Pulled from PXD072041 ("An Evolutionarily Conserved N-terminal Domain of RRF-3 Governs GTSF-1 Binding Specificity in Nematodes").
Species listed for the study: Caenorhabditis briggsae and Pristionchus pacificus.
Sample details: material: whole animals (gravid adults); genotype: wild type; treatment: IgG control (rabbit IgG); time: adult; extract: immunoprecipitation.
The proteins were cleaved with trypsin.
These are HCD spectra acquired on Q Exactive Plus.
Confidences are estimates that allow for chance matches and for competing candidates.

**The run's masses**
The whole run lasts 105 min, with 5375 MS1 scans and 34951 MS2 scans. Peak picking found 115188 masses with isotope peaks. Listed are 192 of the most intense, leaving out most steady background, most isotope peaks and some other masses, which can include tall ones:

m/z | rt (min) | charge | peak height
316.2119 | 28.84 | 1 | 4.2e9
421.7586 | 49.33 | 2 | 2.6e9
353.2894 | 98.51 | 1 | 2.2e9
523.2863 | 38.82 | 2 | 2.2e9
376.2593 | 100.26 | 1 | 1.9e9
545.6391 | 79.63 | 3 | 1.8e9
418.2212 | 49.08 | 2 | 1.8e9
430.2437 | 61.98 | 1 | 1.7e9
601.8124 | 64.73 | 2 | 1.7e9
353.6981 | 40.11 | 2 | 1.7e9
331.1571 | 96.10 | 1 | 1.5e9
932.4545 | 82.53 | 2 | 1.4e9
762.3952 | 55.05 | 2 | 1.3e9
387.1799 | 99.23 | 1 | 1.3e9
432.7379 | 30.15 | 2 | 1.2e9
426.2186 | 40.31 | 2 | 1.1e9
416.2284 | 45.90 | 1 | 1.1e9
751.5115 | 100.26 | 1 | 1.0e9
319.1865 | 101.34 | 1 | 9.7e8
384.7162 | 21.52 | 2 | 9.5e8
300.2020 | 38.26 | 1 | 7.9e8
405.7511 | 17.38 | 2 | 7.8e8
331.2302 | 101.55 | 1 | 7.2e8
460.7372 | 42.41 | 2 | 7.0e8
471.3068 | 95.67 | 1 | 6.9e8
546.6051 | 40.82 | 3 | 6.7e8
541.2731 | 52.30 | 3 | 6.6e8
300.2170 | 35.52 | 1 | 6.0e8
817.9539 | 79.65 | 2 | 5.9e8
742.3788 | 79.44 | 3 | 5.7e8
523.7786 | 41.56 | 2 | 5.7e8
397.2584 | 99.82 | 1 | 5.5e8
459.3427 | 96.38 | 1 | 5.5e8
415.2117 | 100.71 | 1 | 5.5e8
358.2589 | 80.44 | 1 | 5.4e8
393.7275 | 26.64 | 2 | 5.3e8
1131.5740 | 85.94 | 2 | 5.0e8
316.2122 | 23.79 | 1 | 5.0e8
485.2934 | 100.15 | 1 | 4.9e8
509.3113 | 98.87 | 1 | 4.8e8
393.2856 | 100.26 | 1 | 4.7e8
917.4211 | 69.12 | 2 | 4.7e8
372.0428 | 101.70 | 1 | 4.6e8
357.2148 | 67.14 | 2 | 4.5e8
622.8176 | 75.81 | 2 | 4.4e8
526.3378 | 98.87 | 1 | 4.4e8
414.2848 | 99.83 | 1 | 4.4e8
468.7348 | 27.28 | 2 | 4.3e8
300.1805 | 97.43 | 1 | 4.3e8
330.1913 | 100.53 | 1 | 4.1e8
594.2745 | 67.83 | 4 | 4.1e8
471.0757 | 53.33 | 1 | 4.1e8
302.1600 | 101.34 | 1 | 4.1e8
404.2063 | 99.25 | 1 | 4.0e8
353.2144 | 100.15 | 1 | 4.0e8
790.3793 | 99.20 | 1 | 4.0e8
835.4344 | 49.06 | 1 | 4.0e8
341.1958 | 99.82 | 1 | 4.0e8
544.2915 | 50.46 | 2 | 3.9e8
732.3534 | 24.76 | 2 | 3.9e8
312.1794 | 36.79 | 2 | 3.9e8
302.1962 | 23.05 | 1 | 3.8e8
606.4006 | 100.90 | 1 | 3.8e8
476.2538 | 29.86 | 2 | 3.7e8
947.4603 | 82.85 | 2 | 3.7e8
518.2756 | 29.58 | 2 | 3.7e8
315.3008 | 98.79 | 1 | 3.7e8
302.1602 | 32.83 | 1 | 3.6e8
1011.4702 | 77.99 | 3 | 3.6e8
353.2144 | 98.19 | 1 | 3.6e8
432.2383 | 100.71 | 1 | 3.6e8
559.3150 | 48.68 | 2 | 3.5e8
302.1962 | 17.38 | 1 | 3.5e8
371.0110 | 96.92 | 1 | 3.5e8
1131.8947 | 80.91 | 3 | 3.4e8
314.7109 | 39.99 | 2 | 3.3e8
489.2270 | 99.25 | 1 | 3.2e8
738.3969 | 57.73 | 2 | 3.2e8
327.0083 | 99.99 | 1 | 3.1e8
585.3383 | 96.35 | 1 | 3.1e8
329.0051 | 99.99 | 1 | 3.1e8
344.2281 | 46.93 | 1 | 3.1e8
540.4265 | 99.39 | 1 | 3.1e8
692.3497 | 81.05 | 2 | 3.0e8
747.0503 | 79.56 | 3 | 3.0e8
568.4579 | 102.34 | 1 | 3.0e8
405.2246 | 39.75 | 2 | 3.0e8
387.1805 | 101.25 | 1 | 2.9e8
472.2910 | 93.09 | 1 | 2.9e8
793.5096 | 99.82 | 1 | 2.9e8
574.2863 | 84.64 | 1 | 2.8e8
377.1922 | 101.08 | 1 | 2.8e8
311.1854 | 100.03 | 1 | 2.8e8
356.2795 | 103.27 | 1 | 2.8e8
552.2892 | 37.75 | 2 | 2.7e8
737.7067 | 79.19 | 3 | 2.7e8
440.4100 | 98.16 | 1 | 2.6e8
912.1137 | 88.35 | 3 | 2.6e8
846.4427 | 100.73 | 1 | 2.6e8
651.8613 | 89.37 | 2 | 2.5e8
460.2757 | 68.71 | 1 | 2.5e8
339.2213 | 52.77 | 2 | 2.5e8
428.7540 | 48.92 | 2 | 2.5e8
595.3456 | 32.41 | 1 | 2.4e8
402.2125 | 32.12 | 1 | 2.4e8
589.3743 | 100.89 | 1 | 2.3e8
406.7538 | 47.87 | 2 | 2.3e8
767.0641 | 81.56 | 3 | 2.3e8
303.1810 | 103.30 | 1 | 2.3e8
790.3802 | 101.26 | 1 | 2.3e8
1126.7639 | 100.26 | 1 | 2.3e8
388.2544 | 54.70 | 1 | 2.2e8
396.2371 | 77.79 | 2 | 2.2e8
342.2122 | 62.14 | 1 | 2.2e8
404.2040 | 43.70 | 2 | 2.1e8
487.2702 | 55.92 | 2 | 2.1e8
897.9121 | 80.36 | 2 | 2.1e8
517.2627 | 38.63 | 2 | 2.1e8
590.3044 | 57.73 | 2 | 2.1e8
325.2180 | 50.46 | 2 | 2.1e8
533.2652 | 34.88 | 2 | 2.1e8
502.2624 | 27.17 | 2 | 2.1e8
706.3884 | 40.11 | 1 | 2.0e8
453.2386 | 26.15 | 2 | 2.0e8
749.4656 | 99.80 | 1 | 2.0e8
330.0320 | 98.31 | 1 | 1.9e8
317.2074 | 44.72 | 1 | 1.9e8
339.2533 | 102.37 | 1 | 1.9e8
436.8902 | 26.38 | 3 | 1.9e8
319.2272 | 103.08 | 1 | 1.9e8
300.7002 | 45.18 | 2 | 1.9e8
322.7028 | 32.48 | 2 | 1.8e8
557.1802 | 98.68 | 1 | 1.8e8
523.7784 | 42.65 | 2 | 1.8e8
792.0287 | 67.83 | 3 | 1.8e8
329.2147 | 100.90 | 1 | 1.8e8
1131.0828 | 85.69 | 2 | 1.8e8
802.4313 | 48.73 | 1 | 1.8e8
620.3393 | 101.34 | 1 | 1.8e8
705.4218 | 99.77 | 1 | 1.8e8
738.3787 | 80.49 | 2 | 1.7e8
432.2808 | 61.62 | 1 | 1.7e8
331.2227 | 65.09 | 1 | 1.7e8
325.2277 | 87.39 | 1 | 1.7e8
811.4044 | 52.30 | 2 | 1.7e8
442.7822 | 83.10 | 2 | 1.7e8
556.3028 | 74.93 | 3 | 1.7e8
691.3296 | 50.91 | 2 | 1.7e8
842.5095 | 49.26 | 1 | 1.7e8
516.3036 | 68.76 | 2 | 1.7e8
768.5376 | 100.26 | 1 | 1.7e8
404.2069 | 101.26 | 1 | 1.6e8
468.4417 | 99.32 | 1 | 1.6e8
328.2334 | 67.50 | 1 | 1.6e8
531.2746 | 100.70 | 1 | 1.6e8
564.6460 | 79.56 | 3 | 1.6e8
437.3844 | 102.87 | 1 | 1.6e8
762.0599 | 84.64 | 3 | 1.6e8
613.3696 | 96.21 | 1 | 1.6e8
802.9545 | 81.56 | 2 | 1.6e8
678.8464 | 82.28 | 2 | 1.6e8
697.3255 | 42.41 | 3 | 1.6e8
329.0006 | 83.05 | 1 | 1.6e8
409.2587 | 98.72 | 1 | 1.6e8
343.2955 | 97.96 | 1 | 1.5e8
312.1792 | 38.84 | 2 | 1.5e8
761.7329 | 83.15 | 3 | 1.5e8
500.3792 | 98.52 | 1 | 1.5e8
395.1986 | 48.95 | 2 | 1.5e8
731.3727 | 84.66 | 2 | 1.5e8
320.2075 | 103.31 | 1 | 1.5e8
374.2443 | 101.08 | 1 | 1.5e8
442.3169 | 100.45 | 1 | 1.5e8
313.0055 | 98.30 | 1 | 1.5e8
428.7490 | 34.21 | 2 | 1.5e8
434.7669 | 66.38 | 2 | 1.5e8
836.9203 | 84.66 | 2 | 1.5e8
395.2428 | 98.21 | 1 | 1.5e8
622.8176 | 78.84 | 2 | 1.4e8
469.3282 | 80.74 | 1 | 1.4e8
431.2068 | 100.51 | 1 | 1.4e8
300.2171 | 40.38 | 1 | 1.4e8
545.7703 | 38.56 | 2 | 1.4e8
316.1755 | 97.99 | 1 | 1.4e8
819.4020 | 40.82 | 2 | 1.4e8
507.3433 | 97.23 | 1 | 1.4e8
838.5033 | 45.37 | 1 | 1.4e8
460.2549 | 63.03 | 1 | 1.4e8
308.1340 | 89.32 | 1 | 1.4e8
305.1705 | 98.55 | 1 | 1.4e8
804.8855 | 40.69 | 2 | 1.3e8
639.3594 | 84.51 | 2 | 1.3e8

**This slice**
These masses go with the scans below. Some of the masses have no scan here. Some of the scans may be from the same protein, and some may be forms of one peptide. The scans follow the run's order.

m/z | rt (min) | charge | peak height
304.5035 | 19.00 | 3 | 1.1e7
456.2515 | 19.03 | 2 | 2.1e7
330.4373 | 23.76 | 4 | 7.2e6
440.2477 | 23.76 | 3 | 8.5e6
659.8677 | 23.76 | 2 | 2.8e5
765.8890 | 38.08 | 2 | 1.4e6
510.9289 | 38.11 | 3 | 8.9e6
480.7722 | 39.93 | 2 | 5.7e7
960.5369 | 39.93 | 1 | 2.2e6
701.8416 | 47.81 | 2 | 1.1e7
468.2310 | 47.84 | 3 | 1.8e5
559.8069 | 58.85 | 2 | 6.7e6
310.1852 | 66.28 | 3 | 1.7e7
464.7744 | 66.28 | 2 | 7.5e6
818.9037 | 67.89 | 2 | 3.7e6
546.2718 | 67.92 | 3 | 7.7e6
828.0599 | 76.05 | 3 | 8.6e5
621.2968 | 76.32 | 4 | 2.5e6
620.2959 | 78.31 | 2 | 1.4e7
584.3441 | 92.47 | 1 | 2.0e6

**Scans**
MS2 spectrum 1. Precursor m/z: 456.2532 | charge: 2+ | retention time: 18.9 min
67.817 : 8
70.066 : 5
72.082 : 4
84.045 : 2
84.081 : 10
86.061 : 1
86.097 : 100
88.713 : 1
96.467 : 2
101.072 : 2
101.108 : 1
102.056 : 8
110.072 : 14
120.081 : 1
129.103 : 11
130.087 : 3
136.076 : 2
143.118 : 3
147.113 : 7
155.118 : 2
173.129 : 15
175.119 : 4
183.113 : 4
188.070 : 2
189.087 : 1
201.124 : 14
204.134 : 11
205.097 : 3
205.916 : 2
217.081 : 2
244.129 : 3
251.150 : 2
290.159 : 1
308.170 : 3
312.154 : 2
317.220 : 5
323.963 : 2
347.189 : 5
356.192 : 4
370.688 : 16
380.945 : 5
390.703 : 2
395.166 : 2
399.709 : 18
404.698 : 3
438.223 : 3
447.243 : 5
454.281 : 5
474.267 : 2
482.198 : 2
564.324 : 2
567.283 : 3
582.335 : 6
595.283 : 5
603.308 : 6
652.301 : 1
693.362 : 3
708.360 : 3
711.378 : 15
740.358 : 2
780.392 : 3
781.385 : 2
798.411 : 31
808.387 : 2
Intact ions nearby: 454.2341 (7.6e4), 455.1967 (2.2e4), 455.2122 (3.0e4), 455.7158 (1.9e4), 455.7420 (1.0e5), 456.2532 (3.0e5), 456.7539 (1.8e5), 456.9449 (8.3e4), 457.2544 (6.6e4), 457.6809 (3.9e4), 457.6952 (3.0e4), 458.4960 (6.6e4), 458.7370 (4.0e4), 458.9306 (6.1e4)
Ranked matches:
1. LSEQHLGK - very strong, 99%
Protein: Unc-54 (WBGene00117763, A0A2A6B7G8, Pristionchus pacificus)
Ions assigned:
147.11,y1
204.13,y2
317.22,y3
454.28,y4
582.34,y5
711.38,y6
356.19,y6(2+)
798.41,y7
399.71,y7(2+)
201.12,b2
595.28,b5
129.10,y1-H2O
130.09,y1-NH3
693.36,y6-H2O
347.19,y6-H2O(2+)
781.39,y7-NH3
390.70,y7-H2O(2+)
183.11,b2-H2O
312.15,b3-H2O
173.13,a2
447.24,parent-H2O(2+)
189.09,int SE-CO
217.08,int SE
251.15,int HL
308.17,int HLG
395.17,int EQH
482.20,int SEQH
84.05,imm. E-H2O
84.08,imm. K-NH3
86.10,imm. L/I
101.07,imm. Q
101.11,imm. K
102.06,imm. E
110.07,imm. H

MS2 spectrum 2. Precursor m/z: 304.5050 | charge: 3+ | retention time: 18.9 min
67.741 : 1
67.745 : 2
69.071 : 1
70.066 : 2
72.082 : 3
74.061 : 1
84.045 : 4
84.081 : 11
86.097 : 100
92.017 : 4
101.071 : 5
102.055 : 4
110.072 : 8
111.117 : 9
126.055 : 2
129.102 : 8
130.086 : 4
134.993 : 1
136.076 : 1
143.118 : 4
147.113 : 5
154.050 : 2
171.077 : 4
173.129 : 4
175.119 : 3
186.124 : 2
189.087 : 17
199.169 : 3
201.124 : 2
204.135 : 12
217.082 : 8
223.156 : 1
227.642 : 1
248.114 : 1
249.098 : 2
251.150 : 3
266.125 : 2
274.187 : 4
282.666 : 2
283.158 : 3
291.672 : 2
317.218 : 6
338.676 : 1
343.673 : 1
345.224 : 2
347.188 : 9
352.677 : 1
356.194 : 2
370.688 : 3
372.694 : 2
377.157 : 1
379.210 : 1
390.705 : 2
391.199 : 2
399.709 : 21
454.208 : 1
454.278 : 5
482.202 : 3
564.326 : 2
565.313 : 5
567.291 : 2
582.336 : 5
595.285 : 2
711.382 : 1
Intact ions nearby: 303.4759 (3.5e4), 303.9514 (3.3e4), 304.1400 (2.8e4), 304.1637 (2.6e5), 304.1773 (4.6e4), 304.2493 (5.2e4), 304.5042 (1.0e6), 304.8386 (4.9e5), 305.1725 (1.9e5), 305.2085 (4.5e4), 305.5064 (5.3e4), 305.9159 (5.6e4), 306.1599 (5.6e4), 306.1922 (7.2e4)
Same neutral mass as scan 1, in a different charge state and at about the same time. Recurring here: that scan's y1, y2, y3, y4, y5, y6, y6(2+) and y7(2+).
Ranked matches:
1. LSEQHLGK - very strong, 99%
Protein: Unc-54 (WBGene00117763, A0A2A6B7G8, Pristionchus pacificus)
Ions assigned:
147.11,y1
74.06,y1(2+)
204.14,y2
317.22,y3
454.28,y4
227.64,y4(2+)
582.34,y5
291.67,y5(2+)
711.38,y6
356.19,y6(2+)
399.71,y7(2+)
201.12,b2
595.29,b5
129.10,y1-H2O
130.09,y1-NH3
186.12,y2-H2O
565.31,y5-NH3
283.16,y5-NH3(2+)
347.19,y6-H2O(2+)
390.71,y7-H2O(2+)
391.20,y7-NH3(2+)
173.13,a2
567.29,a5
189.09,int SE-CO
217.08,int SE
223.16,int HL-CO
251.15,int HL
266.13,int QH
379.21,int QHL
482.20,int SEQH
84.05,imm. E-H2O
84.08,imm. K-NH3
86.10,imm. L/I
101.07,imm. Q
102.06,imm. E
110.07,imm. H

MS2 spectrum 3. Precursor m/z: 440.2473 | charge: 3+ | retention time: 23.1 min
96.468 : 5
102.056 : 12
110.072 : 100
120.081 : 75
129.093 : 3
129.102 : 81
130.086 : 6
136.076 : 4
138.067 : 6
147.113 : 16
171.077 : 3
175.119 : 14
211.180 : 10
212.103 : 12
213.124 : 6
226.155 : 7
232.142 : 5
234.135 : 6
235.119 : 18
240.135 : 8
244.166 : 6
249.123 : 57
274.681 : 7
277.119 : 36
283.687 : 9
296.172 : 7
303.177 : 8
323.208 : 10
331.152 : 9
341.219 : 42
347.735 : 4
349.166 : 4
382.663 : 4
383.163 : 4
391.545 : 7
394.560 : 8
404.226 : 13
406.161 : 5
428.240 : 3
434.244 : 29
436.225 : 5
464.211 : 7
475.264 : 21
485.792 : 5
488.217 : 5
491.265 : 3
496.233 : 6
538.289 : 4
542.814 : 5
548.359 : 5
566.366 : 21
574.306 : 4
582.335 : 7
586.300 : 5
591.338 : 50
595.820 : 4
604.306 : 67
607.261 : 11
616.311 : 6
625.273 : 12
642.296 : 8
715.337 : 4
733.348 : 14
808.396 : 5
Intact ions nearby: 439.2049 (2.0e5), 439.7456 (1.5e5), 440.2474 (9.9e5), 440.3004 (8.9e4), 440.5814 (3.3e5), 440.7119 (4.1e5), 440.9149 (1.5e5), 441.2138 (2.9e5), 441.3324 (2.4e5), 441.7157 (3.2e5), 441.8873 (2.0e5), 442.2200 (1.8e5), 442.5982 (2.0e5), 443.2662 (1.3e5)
Ranked matches:
1. HPNFEKPKPPK - very strong, 99%
Protein: Unc-54 (WBGene00117763, A0A2A6B7G8, Pristionchus pacificus)
Ions assigned:
147.11,y1
244.17,y2
341.22,y3
566.37,y5
283.69,y5(2+)
347.74,y6(2+)
485.79,y8(2+)
542.81,y9(2+)
591.34,y10(2+)
394.56,y10(3+)
235.12,b2
349.17,b3
496.23,b4
625.27,b5
538.29,b9(2+)
129.10,y1-H2O
130.09,y1-NH3
226.16,y2-H2O
323.21,y3-H2O
582.34,y10-H2O(2+)
331.15,b3-H2O
607.26,b5-H2O
434.24,parent-H2O(3+)
212.10,int PN
249.12,int FE-CO
277.12,int FE
488.22,int PNFE
616.31,int PNFEK
102.06,imm. E
110.07,imm. H
120.08,imm. F

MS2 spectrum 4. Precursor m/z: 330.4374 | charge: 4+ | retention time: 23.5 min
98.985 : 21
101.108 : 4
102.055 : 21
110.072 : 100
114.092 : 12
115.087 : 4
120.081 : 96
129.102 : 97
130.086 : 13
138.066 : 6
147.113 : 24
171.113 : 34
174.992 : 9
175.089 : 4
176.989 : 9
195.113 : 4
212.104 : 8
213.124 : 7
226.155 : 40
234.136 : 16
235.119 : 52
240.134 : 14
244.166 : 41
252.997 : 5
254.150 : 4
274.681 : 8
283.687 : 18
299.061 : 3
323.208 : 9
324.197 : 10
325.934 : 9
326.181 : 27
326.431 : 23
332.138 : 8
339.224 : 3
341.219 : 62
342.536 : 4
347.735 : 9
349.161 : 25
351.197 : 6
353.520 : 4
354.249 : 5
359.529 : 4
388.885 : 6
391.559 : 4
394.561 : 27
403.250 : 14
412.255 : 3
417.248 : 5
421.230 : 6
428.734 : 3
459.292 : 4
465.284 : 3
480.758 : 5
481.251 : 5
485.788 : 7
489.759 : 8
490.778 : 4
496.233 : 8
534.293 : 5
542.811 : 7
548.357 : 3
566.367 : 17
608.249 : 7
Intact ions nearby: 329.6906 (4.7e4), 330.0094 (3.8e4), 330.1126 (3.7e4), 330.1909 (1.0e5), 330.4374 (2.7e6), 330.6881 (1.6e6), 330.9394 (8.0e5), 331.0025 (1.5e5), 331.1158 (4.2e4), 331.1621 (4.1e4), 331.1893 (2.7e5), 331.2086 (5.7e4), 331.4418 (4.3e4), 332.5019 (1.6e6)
Same neutral mass as scan 3, at another charge and at about the same time. Recurring here: scan 3's y2, y3, y5, y5(2+), y6(2+), y8(2+), y9(2+) and y10(3+).
Ranked matches:
1. HPNFEKPKPPK - very strong, 99%
Protein: Unc-54 (WBGene00117763, A0A2A6B7G8, Pristionchus pacificus)
Ions assigned:
147.11,y1
244.17,y2
341.22,y3
171.11,y3(2+)
566.37,y5
283.69,y5(2+)
347.74,y6(2+)
412.26,y7(2+)
485.79,y8(2+)
324.20,y8(3+)
542.81,y9(2+)
394.56,y10(3+)
235.12,b2
349.16,b3
496.23,b4
489.76,b8(2+)
129.10,y1-H2O
130.09,y1-NH3
226.16,y2-H2O
323.21,y3-H2O
339.22,y6-NH3(2+)
403.25,y7-H2O(2+)
534.29,y9-NH3(2+)
332.14,b3-NH3
608.25,b5-NH3
480.76,b8-H2O(2+)
481.25,b8-NH3(2+)
325.93,parent-H2O(4+)
326.18,parent-NH3(4+)
195.11,int PP
212.10,int PN
354.25,int KPK
101.11,imm. K
102.06,imm. E
110.07,imm. H
120.08,imm. F
326.43,parent-NH3(4+) iso1

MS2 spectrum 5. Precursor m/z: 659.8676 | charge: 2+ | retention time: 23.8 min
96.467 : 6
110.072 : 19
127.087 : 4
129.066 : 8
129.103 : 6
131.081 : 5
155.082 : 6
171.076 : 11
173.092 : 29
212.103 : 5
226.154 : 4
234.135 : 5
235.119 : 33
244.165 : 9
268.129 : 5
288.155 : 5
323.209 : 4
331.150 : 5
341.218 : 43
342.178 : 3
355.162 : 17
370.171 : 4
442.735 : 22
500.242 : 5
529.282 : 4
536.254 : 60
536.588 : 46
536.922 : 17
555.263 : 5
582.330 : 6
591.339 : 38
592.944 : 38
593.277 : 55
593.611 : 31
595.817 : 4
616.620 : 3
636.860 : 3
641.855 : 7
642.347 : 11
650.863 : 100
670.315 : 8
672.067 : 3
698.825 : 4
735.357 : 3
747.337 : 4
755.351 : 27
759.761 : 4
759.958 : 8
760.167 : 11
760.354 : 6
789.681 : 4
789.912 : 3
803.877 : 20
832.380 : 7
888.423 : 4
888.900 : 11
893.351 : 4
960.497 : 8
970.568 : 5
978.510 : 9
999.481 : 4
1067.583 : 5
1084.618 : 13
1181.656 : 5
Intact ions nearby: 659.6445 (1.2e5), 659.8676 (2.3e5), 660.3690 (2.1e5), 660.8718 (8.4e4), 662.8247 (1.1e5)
Same neutral mass as scan 4, at another charge and at about the same time. Recurring here: scan 4's b2, y2 and y3.
Ranked matches:
1. HPNFEKPKPPK - very strong, 99%
Protein: Unc-54 (WBGene00117763, A0A2A6B7G8, Pristionchus pacificus)
Ions assigned:
244.17,y2
341.22,y3
970.57,y8
1084.62,y9
1181.66,y10
591.34,y10(2+)
235.12,b2
978.51,b8
129.10,y1-H2O
226.15,y2-H2O
323.21,y3-H2O
1067.58,y9-NH3
582.33,y10-H2O(2+)
331.15,b3-H2O
735.36,b6-H2O
960.50,b8-H2O
529.28,b9-H2O(2+)
650.86,parent-H2O(2+)
110.07,imm. H

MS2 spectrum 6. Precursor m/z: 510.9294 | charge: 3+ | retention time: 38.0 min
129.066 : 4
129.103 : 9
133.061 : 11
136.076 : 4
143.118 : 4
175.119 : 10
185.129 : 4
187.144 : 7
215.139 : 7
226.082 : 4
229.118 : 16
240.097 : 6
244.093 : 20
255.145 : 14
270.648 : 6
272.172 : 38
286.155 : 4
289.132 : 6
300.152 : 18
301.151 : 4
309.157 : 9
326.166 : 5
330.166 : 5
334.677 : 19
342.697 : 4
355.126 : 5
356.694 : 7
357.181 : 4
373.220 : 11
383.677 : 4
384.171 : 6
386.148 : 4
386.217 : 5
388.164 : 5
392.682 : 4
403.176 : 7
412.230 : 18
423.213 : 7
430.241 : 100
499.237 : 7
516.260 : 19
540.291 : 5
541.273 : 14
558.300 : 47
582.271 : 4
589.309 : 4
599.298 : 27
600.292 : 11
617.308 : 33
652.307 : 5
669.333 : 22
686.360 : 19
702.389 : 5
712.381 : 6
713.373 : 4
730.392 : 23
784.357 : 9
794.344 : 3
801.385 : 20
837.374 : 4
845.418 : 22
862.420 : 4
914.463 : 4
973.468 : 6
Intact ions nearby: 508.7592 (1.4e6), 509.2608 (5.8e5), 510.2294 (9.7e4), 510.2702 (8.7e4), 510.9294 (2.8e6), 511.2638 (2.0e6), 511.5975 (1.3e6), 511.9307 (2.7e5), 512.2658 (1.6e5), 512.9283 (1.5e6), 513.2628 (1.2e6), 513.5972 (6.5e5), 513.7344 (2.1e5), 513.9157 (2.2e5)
Ranked matches:
1. KC(cam)NLTLDQQGTPR - very strong, 99%
Protein: Unc-54 (WBGene00117763, A0A2A6B7G8, Pristionchus pacificus)
Ions assigned:
175.12,y1
272.17,y2
373.22,y3
430.24,y4
558.30,y5
686.36,y6
801.39,y7
914.46,y8
289.13,b2
403.18,b3
516.26,b4
617.31,b5
309.16,b5(2+)
730.39,b6
845.42,b7
423.21,b7(2+)
255.15,y2-NH3
412.23,y4-H2O
540.29,y5-H2O
541.27,y5-NH3
270.65,y5-H2O(2+)
669.33,y6-NH3
334.68,y6-H2O(2+)
784.36,y7-NH3
392.68,y7-NH3(2+)
386.15,b3-NH3
499.24,b4-NH3
599.30,b5-H2O
300.15,b5-H2O(2+)
712.38,b6-H2O
356.69,b6-H2O(2+)
589.31,a5
187.14,int LT-CO
215.14,int LT
229.12,int LD
244.09,int DQ
330.17,int TLD
388.16,int C(cam)NL

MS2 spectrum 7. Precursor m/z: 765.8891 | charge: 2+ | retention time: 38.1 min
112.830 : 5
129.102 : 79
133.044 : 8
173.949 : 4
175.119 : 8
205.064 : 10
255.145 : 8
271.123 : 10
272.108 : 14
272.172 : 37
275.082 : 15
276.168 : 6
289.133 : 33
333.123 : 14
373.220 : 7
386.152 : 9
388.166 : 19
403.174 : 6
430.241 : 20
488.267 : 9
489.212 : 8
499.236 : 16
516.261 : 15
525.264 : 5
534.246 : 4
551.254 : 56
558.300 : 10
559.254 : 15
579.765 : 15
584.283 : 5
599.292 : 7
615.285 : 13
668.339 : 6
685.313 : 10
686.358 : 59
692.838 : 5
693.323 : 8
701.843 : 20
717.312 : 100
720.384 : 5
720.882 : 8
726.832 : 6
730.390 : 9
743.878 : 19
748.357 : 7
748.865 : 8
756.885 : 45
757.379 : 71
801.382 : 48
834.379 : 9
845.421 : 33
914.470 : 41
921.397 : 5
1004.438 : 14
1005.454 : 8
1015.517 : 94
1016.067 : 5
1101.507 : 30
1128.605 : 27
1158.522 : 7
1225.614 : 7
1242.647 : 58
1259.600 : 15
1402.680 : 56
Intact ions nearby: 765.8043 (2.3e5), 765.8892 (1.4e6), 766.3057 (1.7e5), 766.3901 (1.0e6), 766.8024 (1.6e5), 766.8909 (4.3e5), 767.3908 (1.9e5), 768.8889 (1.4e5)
Same neutral mass as scan 6, in a different charge state and at about the same time. Shared peaks include scan 6's y1, y2, y3, y4, y5, y6, y7 and y8.
Ranked matches:
1. KC(cam)NLTLDQQGTPR - very strong, 99%
Protein: Unc-54 (WBGene00117763, A0A2A6B7G8, Pristionchus pacificus)
Ions assigned:
175.12,y1
272.17,y2
373.22,y3
430.24,y4
558.30,y5
686.36,y6
801.38,y7
914.47,y8
1015.52,y9
1128.61,y10
1242.65,y11
1402.68,y12
701.84,y12(2+)
289.13,b2
403.17,b3
516.26,b4
730.39,b6
845.42,b7
1259.60,b11
255.15,y2-NH3
1225.61,y11-NH3
692.84,y12-H2O(2+)
693.32,y12-NH3(2+)
271.12,b2-H2O
272.11,b2-NH3
386.15,b3-NH3
499.24,b4-NH3
599.29,b5-H2O
488.27,a4
756.89,parent-H2O(2+)
757.38,parent-NH3(2+)
275.08,int C(cam)N
388.17,int C(cam)NL
489.21,int C(cam)NLT
133.04,imm. C(cam)

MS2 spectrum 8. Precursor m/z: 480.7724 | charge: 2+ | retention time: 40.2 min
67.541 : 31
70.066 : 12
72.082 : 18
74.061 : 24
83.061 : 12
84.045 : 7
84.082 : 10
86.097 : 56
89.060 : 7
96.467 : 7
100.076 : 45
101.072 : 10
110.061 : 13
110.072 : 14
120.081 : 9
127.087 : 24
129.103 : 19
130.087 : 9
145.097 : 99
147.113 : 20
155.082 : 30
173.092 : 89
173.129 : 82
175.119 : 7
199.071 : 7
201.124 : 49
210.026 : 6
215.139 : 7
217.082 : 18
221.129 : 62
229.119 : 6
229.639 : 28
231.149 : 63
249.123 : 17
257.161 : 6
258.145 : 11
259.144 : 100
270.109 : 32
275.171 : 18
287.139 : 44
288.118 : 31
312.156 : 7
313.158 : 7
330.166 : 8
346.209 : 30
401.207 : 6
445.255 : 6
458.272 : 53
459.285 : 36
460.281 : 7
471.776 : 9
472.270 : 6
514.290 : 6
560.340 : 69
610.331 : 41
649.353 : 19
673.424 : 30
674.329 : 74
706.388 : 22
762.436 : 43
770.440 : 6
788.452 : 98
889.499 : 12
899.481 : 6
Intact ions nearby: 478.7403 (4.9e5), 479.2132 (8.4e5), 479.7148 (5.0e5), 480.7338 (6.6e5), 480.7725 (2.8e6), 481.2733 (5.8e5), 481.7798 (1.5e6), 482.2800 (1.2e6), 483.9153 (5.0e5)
Ranked matches:
1. ATDLTLAQK - very strong, 99%
Protein: Unc-54 (WBGene00117763, A0A2A6B7G8, Pristionchus pacificus)
Ions assigned:
147.11,y1
275.17,y2
346.21,y3
560.34,y5
673.42,y6
788.45,y7
889.50,y8
445.26,y8(2+)
173.09,b2
288.12,b3
401.21,b4
129.10,y1-H2O
130.09,y1-NH3
257.16,y2-H2O
258.15,y2-NH3
770.44,y7-H2O
155.08,b2-H2O
270.11,b3-H2O
145.10,a2
312.16,int TDL-H2O
330.17,int TDL
74.06,imm. T
84.05,imm. Q-NH3
84.08,imm. K-NH3
86.10,imm. L/I
101.07,imm. Q

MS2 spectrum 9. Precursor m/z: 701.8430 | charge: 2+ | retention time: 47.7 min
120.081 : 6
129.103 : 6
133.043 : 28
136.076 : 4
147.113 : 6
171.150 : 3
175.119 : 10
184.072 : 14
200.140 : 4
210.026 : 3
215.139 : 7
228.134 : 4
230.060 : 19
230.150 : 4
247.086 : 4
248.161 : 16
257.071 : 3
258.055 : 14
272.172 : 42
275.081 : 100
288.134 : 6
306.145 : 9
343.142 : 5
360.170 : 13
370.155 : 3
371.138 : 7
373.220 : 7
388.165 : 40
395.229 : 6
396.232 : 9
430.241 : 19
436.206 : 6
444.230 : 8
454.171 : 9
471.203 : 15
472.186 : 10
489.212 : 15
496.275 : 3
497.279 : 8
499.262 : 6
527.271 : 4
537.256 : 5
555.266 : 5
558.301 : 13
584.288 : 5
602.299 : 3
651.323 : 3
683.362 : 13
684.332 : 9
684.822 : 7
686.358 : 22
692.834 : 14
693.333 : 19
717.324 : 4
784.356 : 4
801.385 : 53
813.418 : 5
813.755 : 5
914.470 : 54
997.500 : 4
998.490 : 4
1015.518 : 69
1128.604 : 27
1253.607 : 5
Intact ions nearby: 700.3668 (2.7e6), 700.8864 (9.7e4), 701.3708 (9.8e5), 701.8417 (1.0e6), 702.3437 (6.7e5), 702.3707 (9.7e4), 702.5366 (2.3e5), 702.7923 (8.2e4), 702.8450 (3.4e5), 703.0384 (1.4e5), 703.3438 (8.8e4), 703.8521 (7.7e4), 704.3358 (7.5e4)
Relative to scan 7, the neutral mass is about 128.09 Da lighter. The peaks in common include that scan's y3, y4, y5, y6, y7, y8, y9 and y10. Moved by the same mass: that scan's b3 to 275.08 (b2 here), b4 to 388.17 (b3 here), b6 to 602.30 (b5 here), b7 to 717.32 (b6 here).
Ranked matches:
1. C(cam)NLTLDQQGTPR - very strong, 99%
Protein: Unc-54 (WBGene00117763, A0A2A6B7G8, Pristionchus pacificus)
Ions assigned:
175.12,y1
272.17,y2
373.22,y3
430.24,y4
558.30,y5
686.36,y6
801.39,y7
914.47,y8
1015.52,y9
1128.60,y10
275.08,b2
388.17,b3
489.21,b4
602.30,b5
717.32,b6
784.36,y7-NH3
997.50,y9-H2O
998.49,y9-NH3
499.26,y9-H2O(2+)
257.07,b2-H2O
258.06,b2-NH3
370.16,b3-H2O
371.14,b3-NH3
471.20,b4-H2O
472.19,b4-NH3
584.29,b5-H2O
133.04,a1
247.09,a2
360.17,a3
692.83,parent-H2O(2+)
693.33,parent-NH3(2+)
200.14,int NL-CO
215.14,int LT
228.13,int NL

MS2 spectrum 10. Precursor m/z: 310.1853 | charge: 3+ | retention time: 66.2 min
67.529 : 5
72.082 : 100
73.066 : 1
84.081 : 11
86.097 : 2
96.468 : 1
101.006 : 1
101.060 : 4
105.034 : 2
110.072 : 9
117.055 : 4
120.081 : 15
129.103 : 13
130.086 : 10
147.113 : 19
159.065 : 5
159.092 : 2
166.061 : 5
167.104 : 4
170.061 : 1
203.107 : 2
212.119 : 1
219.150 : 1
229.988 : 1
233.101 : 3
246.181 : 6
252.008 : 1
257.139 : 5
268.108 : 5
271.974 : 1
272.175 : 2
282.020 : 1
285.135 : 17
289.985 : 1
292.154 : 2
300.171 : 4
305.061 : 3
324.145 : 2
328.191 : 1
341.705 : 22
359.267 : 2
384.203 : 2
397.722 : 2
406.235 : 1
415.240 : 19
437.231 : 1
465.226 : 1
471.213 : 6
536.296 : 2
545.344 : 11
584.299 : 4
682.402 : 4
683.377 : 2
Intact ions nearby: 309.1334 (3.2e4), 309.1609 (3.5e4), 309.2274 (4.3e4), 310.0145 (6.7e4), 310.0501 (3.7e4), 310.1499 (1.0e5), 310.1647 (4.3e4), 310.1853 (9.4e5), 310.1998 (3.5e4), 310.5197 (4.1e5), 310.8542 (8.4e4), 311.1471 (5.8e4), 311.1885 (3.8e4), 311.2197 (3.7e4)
Ranked matches:
1. VFHWLVK - very strong, 99%
Protein: Unc-54 (WBGene00117763, A0A2A6B7G8, Pristionchus pacificus)
Ions assigned:
147.11,y1
246.18,y2
359.27,y3
545.34,y4
682.40,y5
341.71,y5(2+)
415.24,y6(2+)
384.20,b3
129.10,y1-H2O
130.09,y1-NH3
219.15,a2
257.14,int FH-CO
272.18,int WL-CO
285.14,int FH
300.17,int WL
324.15,int HW
437.23,int HWL
471.21,int FHW
536.30,int HWLV
584.30,int FHWL
72.08,imm. V
84.08,imm. K-NH3
86.10,imm. L/I
110.07,imm. H
120.08,imm. F
159.09,imm. W

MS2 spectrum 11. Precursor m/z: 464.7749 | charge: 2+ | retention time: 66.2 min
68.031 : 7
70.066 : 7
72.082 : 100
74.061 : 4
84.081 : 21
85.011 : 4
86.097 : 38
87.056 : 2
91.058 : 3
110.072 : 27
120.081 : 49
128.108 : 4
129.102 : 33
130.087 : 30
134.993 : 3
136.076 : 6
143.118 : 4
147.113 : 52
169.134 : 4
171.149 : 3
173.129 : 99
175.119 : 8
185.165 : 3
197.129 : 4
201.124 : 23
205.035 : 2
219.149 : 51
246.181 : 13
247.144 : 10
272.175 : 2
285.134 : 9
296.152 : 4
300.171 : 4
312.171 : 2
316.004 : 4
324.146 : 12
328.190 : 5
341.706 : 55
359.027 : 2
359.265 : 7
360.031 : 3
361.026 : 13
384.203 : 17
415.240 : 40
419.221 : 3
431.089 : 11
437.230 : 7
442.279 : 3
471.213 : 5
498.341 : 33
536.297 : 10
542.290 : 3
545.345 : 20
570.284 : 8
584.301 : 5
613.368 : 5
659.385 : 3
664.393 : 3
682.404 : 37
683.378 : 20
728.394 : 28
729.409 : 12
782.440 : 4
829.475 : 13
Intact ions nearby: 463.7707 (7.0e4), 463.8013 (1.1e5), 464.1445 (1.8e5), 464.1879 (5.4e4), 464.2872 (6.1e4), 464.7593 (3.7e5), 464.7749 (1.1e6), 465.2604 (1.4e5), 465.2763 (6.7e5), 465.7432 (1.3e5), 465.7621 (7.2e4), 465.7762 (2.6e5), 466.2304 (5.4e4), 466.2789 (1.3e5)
Same neutral mass as scan 10, in a different charge state and at about the same time. Recurring here: scan 10's b3, y1, y2, y3, y4, y5, y5(2+) and y6(2+).
Ranked matches:
1. VFHWLVK - very strong, 99%
Protein: Unc-54 (WBGene00117763, A0A2A6B7G8, Pristionchus pacificus)
Ions assigned:
147.11,y1
246.18,y2
359.27,y3
545.35,y4
682.40,y5
341.71,y5(2+)
829.48,y6
415.24,y6(2+)
247.14,b2
384.20,b3
570.28,b4
782.44,b6
129.10,y1-H2O
130.09,y1-NH3
219.15,a2
542.29,a4
272.18,int WL-CO
285.13,int FH
296.15,int HW-CO
300.17,int WL
324.15,int HW
437.23,int HWL
471.21,int FHW
536.30,int HWLV
584.30,int FHWL
72.08,imm. V
84.08,imm. K-NH3
86.10,imm. L/I
110.07,imm. H
120.08,imm. F

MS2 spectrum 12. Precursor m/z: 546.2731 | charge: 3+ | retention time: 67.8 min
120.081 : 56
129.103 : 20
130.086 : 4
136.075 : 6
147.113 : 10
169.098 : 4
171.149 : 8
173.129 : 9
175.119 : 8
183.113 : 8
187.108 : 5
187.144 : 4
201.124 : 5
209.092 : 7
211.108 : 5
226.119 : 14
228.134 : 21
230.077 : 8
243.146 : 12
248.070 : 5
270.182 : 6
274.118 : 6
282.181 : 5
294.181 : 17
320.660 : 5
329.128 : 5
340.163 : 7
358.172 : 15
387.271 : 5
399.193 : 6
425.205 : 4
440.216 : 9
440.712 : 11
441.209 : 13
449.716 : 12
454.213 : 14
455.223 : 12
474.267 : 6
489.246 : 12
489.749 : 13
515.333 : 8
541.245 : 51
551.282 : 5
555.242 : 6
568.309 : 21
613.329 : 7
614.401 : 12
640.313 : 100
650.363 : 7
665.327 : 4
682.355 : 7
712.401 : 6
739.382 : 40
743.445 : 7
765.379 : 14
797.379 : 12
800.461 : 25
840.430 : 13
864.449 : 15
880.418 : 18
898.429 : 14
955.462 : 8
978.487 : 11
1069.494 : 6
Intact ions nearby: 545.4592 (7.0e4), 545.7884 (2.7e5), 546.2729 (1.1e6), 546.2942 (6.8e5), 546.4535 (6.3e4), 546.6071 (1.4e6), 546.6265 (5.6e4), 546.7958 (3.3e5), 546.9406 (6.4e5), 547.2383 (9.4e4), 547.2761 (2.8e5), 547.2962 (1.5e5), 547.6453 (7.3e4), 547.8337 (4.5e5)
Ranked matches:
1. NKDPLNDTVVSC(cam)FK - very strong, 99%
Protein: Unc-54 (WBGene00117763, A0A2A6B7G8, Pristionchus pacificus)
Ions assigned:
147.11,y1
294.18,y2
454.21,y3
541.25,y4
640.31,y5
320.66,y5(2+)
739.38,y6
840.43,y7
955.46,y8
1069.49,y9
243.15,b2
358.17,b3
455.22,b4
568.31,b5
682.36,b6
797.38,b7
399.19,b7(2+)
898.43,b8
449.72,b8(2+)
129.10,y1-H2O
130.09,y1-NH3
226.12,b2-NH3
340.16,b3-H2O
551.28,b5-NH3
665.33,b6-NH3
880.42,b8-H2O
440.71,b8-H2O(2+)
441.21,b8-NH3(2+)
169.10,int VS-H2O
173.13,int TV-CO
183.11,int TV-H2O
187.11,int VS
201.12,int TV
228.13,int LN
230.08,int ND
248.07,int SC(cam)
440.22,int DPLN
120.08,imm. F

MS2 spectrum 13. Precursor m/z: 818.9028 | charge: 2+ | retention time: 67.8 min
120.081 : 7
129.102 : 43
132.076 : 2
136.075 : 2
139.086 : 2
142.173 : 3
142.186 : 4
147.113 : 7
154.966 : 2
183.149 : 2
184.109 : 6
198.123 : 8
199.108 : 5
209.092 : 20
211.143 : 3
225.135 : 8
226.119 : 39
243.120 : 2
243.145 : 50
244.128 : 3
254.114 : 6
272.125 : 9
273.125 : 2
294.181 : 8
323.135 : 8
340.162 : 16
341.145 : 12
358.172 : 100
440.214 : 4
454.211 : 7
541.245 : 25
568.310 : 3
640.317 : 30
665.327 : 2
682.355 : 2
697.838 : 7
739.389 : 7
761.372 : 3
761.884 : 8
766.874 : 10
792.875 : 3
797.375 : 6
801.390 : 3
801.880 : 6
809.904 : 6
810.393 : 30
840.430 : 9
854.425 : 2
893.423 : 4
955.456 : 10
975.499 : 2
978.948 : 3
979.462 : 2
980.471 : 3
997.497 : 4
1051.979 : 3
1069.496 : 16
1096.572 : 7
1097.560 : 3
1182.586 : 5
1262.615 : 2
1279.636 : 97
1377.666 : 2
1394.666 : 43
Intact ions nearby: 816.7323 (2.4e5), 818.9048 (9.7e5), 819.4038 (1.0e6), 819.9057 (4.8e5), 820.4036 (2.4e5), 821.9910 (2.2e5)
Same neutral mass as scan 12, at another charge and at about the same time. Shared peaks include that scan's y2, y3, y4, y5, y6, y7, y8 and y9.
Ranked matches:
1. NKDPLNDTVVSC(cam)FK - very strong, 99%
Protein: Unc-54 (WBGene00117763, A0A2A6B7G8, Pristionchus pacificus)
Ions assigned:
147.11,y1
294.18,y2
454.21,y3
541.25,y4
640.32,y5
739.39,y6
840.43,y7
955.46,y8
1069.50,y9
1182.59,y10
1279.64,y11
1394.67,y12
697.84,y12(2+)
761.88,y13(2+)
243.15,b2
358.17,b3
568.31,b5
682.36,b6
797.38,b7
997.50,b9
1096.57,b10
129.10,y1-H2O
1262.62,y11-NH3
225.14,b2-H2O
226.12,b2-NH3
340.16,b3-H2O
341.15,b3-NH3
665.33,b6-NH3
980.47,b9-NH3
809.90,parent-H2O(2+)
810.39,parent-NH3(2+)
183.15,int PL-CO
211.14,int PL
244.13,int KD
440.21,int DPLN
120.08,imm. F

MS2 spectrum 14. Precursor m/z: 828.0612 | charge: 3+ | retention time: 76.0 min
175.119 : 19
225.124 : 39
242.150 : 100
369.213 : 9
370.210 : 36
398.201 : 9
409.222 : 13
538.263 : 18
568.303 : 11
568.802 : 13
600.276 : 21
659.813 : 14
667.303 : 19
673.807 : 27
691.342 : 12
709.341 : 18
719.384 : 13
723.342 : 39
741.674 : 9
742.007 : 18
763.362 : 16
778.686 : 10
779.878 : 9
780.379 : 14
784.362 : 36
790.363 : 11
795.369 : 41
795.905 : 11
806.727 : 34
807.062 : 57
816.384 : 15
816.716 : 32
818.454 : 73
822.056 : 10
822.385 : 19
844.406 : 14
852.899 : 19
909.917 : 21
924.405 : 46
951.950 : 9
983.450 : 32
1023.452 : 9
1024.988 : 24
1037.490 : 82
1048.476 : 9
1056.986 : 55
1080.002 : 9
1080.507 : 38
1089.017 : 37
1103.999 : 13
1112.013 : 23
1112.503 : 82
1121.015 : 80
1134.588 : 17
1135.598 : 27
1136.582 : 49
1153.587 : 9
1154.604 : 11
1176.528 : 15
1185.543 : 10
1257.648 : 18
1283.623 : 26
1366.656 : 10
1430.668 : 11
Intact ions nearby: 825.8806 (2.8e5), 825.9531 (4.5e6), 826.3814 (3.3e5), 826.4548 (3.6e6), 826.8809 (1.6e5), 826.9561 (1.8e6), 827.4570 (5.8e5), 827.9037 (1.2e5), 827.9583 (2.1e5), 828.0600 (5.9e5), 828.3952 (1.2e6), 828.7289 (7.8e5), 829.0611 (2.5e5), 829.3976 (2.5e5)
Ranked matches:
1. LQQFFNHHM(ox)FVLEQEEYAR - very strong, 99%
Protein: Unc-54 (WBGene00117763, A0A2A6B7G8, Pristionchus pacificus)
Ions assigned:
175.12,y1
409.22,y3
538.26,y4
667.30,y5
795.37,y6
924.41,y7
1037.49,y8
1283.62,y10
1430.67,y11
784.36,y12(2+)
852.90,y13(2+)
909.92,y14(2+)
983.45,y15(2+)
1056.99,y16(2+)
1121.02,y17(2+)
790.36,y18(3+)
242.15,b2
370.21,b3
600.28,b9(2+)
673.81,b10(2+)
723.34,b11(2+)
779.88,b12(2+)
844.41,b13(2+)
1366.66,y11-CH4SO
1024.99,y16-CH4SO(2+)
1048.48,y16-NH3(2+)
1089.02,y17-CH4SO(2+)
1112.01,y17-H2O(2+)
1112.50,y17-NH3(2+)
1176.53,y18-NH3(2+)
225.12,b2-NH3
806.73,parent-CH4SO(3+)
822.06,parent-H2O(3+)
822.39,parent-NH3(3+)
780.38,b12(2+) iso1
807.06,parent-CH4SO(3+) iso1

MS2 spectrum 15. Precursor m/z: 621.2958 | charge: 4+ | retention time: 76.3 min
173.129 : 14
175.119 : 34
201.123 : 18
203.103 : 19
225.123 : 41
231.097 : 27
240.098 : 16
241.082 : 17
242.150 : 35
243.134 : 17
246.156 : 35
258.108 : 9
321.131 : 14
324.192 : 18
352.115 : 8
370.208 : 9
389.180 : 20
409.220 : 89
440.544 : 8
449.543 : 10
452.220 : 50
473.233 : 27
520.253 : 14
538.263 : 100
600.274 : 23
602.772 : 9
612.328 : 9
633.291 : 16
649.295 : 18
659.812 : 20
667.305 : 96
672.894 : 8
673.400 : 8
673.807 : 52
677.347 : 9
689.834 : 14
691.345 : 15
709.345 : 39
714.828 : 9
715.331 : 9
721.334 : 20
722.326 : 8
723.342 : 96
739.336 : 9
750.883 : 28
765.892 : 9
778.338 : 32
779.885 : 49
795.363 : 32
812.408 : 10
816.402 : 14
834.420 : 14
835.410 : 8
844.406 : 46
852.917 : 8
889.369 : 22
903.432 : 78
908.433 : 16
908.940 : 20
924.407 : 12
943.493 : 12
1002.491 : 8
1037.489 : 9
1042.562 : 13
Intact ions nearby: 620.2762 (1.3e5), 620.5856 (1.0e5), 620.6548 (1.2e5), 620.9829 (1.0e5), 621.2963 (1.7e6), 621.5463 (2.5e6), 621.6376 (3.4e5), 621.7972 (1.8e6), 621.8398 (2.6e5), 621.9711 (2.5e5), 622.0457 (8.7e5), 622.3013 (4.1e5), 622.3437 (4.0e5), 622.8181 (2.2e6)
Same neutral mass as scan 14, in a different charge state and at about the same time. Recurring here: scan 14's b13(2+), y1, y3, y4, y5, y6, y7 and y8.
Ranked matches:
1. LQQFFNHHM(ox)FVLEQEEYAR - very strong, 99%
Protein: Unc-54 (WBGene00117763, A0A2A6B7G8, Pristionchus pacificus)
Ions assigned:
175.12,y1
246.16,y2
409.22,y3
538.26,y4
667.31,y5
795.36,y6
924.41,y7
1037.49,y8
242.15,b2
370.21,b3
600.27,b9(2+)
673.81,b10(2+)
449.54,b10(3+)
723.34,b11(2+)
779.89,b12(2+)
844.41,b13(2+)
908.43,b14(2+)
520.25,y4-H2O
649.30,y5-H2O
778.34,y6-NH3
389.18,y6-H2O(2+)
225.12,b2-NH3
714.83,b11-NH3(2+)
240.10,int EQ-H2O
243.13,int LE
258.11,int EQ
715.33,b11-NH3(2+) iso1
908.94,b14(2+) iso1

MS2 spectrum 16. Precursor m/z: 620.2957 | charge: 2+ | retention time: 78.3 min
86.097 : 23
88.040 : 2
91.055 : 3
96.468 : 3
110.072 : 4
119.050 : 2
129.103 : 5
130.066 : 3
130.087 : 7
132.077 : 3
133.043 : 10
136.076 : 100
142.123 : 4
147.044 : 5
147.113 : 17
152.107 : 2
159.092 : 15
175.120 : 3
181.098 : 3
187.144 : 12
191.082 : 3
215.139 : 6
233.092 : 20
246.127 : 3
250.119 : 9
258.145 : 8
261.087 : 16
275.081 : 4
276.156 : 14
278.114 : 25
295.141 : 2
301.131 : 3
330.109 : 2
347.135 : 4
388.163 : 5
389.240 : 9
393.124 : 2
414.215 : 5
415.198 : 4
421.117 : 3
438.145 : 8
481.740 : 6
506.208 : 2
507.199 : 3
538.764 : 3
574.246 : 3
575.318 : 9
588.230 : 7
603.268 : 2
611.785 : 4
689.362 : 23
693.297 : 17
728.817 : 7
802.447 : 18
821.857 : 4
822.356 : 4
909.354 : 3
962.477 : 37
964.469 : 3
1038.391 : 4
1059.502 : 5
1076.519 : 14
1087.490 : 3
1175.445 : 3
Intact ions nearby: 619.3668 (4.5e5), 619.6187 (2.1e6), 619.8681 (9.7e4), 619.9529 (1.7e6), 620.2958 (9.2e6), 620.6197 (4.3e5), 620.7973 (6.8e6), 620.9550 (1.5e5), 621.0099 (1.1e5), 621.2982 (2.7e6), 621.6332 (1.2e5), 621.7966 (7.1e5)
Ranked matches:
1. YNC(cam)LNWLEK - very strong, 99%
Protein: Unc-54 (WBGene00117763, A0A2A6B7G8, Pristionchus pacificus)
Ions assigned:
147.11,y1
276.16,y2
389.24,y3
575.32,y4
689.36,y5
802.45,y6
962.48,y7
481.74,y7(2+)
1076.52,y8
538.76,y8(2+)
278.11,b2
438.15,b3
129.10,y1-H2O
130.09,y1-NH3
258.15,y2-H2O
1059.50,y8-NH3
261.09,b2-NH3
421.12,b3-NH3
250.12,a2
611.79,parent-NH3(2+)
275.08,int NC(cam)
301.13,int NW
388.16,int NC(cam)L
414.22,int LNW
574.25,int C(cam)LNW
86.10,imm. L/I
133.04,imm. C(cam)
136.08,imm. Y
159.09,imm. W

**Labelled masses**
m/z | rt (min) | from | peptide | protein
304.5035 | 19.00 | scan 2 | LSEQHLGK | Unc-54 (A0A2A6B7G8)
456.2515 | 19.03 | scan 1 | LSEQHLGK | Unc-54 (A0A2A6B7G8)
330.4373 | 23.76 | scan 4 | HPNFEKPKPPK | Unc-54 (A0A2A6B7G8)
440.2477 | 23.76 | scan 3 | HPNFEKPKPPK | Unc-54 (A0A2A6B7G8)
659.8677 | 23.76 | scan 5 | HPNFEKPKPPK | Unc-54 (A0A2A6B7G8)
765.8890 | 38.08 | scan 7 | KC(cam)NLTLDQQGTPR | Unc-54 (A0A2A6B7G8)
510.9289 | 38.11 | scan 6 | KC(cam)NLTLDQQGTPR | Unc-54 (A0A2A6B7G8)
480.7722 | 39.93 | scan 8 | ATDLTLAQK | Unc-54 (A0A2A6B7G8)
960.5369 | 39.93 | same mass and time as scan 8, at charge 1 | ATDLTLAQK | Unc-54 (A0A2A6B7G8)
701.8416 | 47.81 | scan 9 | C(cam)NLTLDQQGTPR | Unc-54 (A0A2A6B7G8)
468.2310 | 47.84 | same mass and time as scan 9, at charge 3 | C(cam)NLTLDQQGTPR | Unc-54 (A0A2A6B7G8)
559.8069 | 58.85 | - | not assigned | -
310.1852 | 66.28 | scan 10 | VFHWLVK | Unc-54 (A0A2A6B7G8)
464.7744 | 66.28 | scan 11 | VFHWLVK | Unc-54 (A0A2A6B7G8)
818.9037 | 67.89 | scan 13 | NKDPLNDTVVSC(cam)FK | Unc-54 (A0A2A6B7G8)
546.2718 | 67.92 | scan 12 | NKDPLNDTVVSC(cam)FK | Unc-54 (A0A2A6B7G8)
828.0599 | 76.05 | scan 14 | LQQFFNHHM(ox)FVLEQEEYAR | Unc-54 (A0A2A6B7G8)
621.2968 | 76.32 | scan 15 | LQQFFNHHM(ox)FVLEQEEYAR | Unc-54 (A0A2A6B7G8)
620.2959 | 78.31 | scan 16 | YNC(cam)LNWLEK | Unc-54 (A0A2A6B7G8)
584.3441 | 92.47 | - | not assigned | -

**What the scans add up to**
- Scans 1, 2, 3, 4, 5, 6, 7, 8, 9, 10, 11, 12, 13, 14, 15 and 16: 9 peptides of Unc-54 (WBGene00117763, A0A2A6B7G8, Pristionchus pacificus). These scans cover residues 437-456, 488-506, 546-573 and 592-614 of its 1973 residues.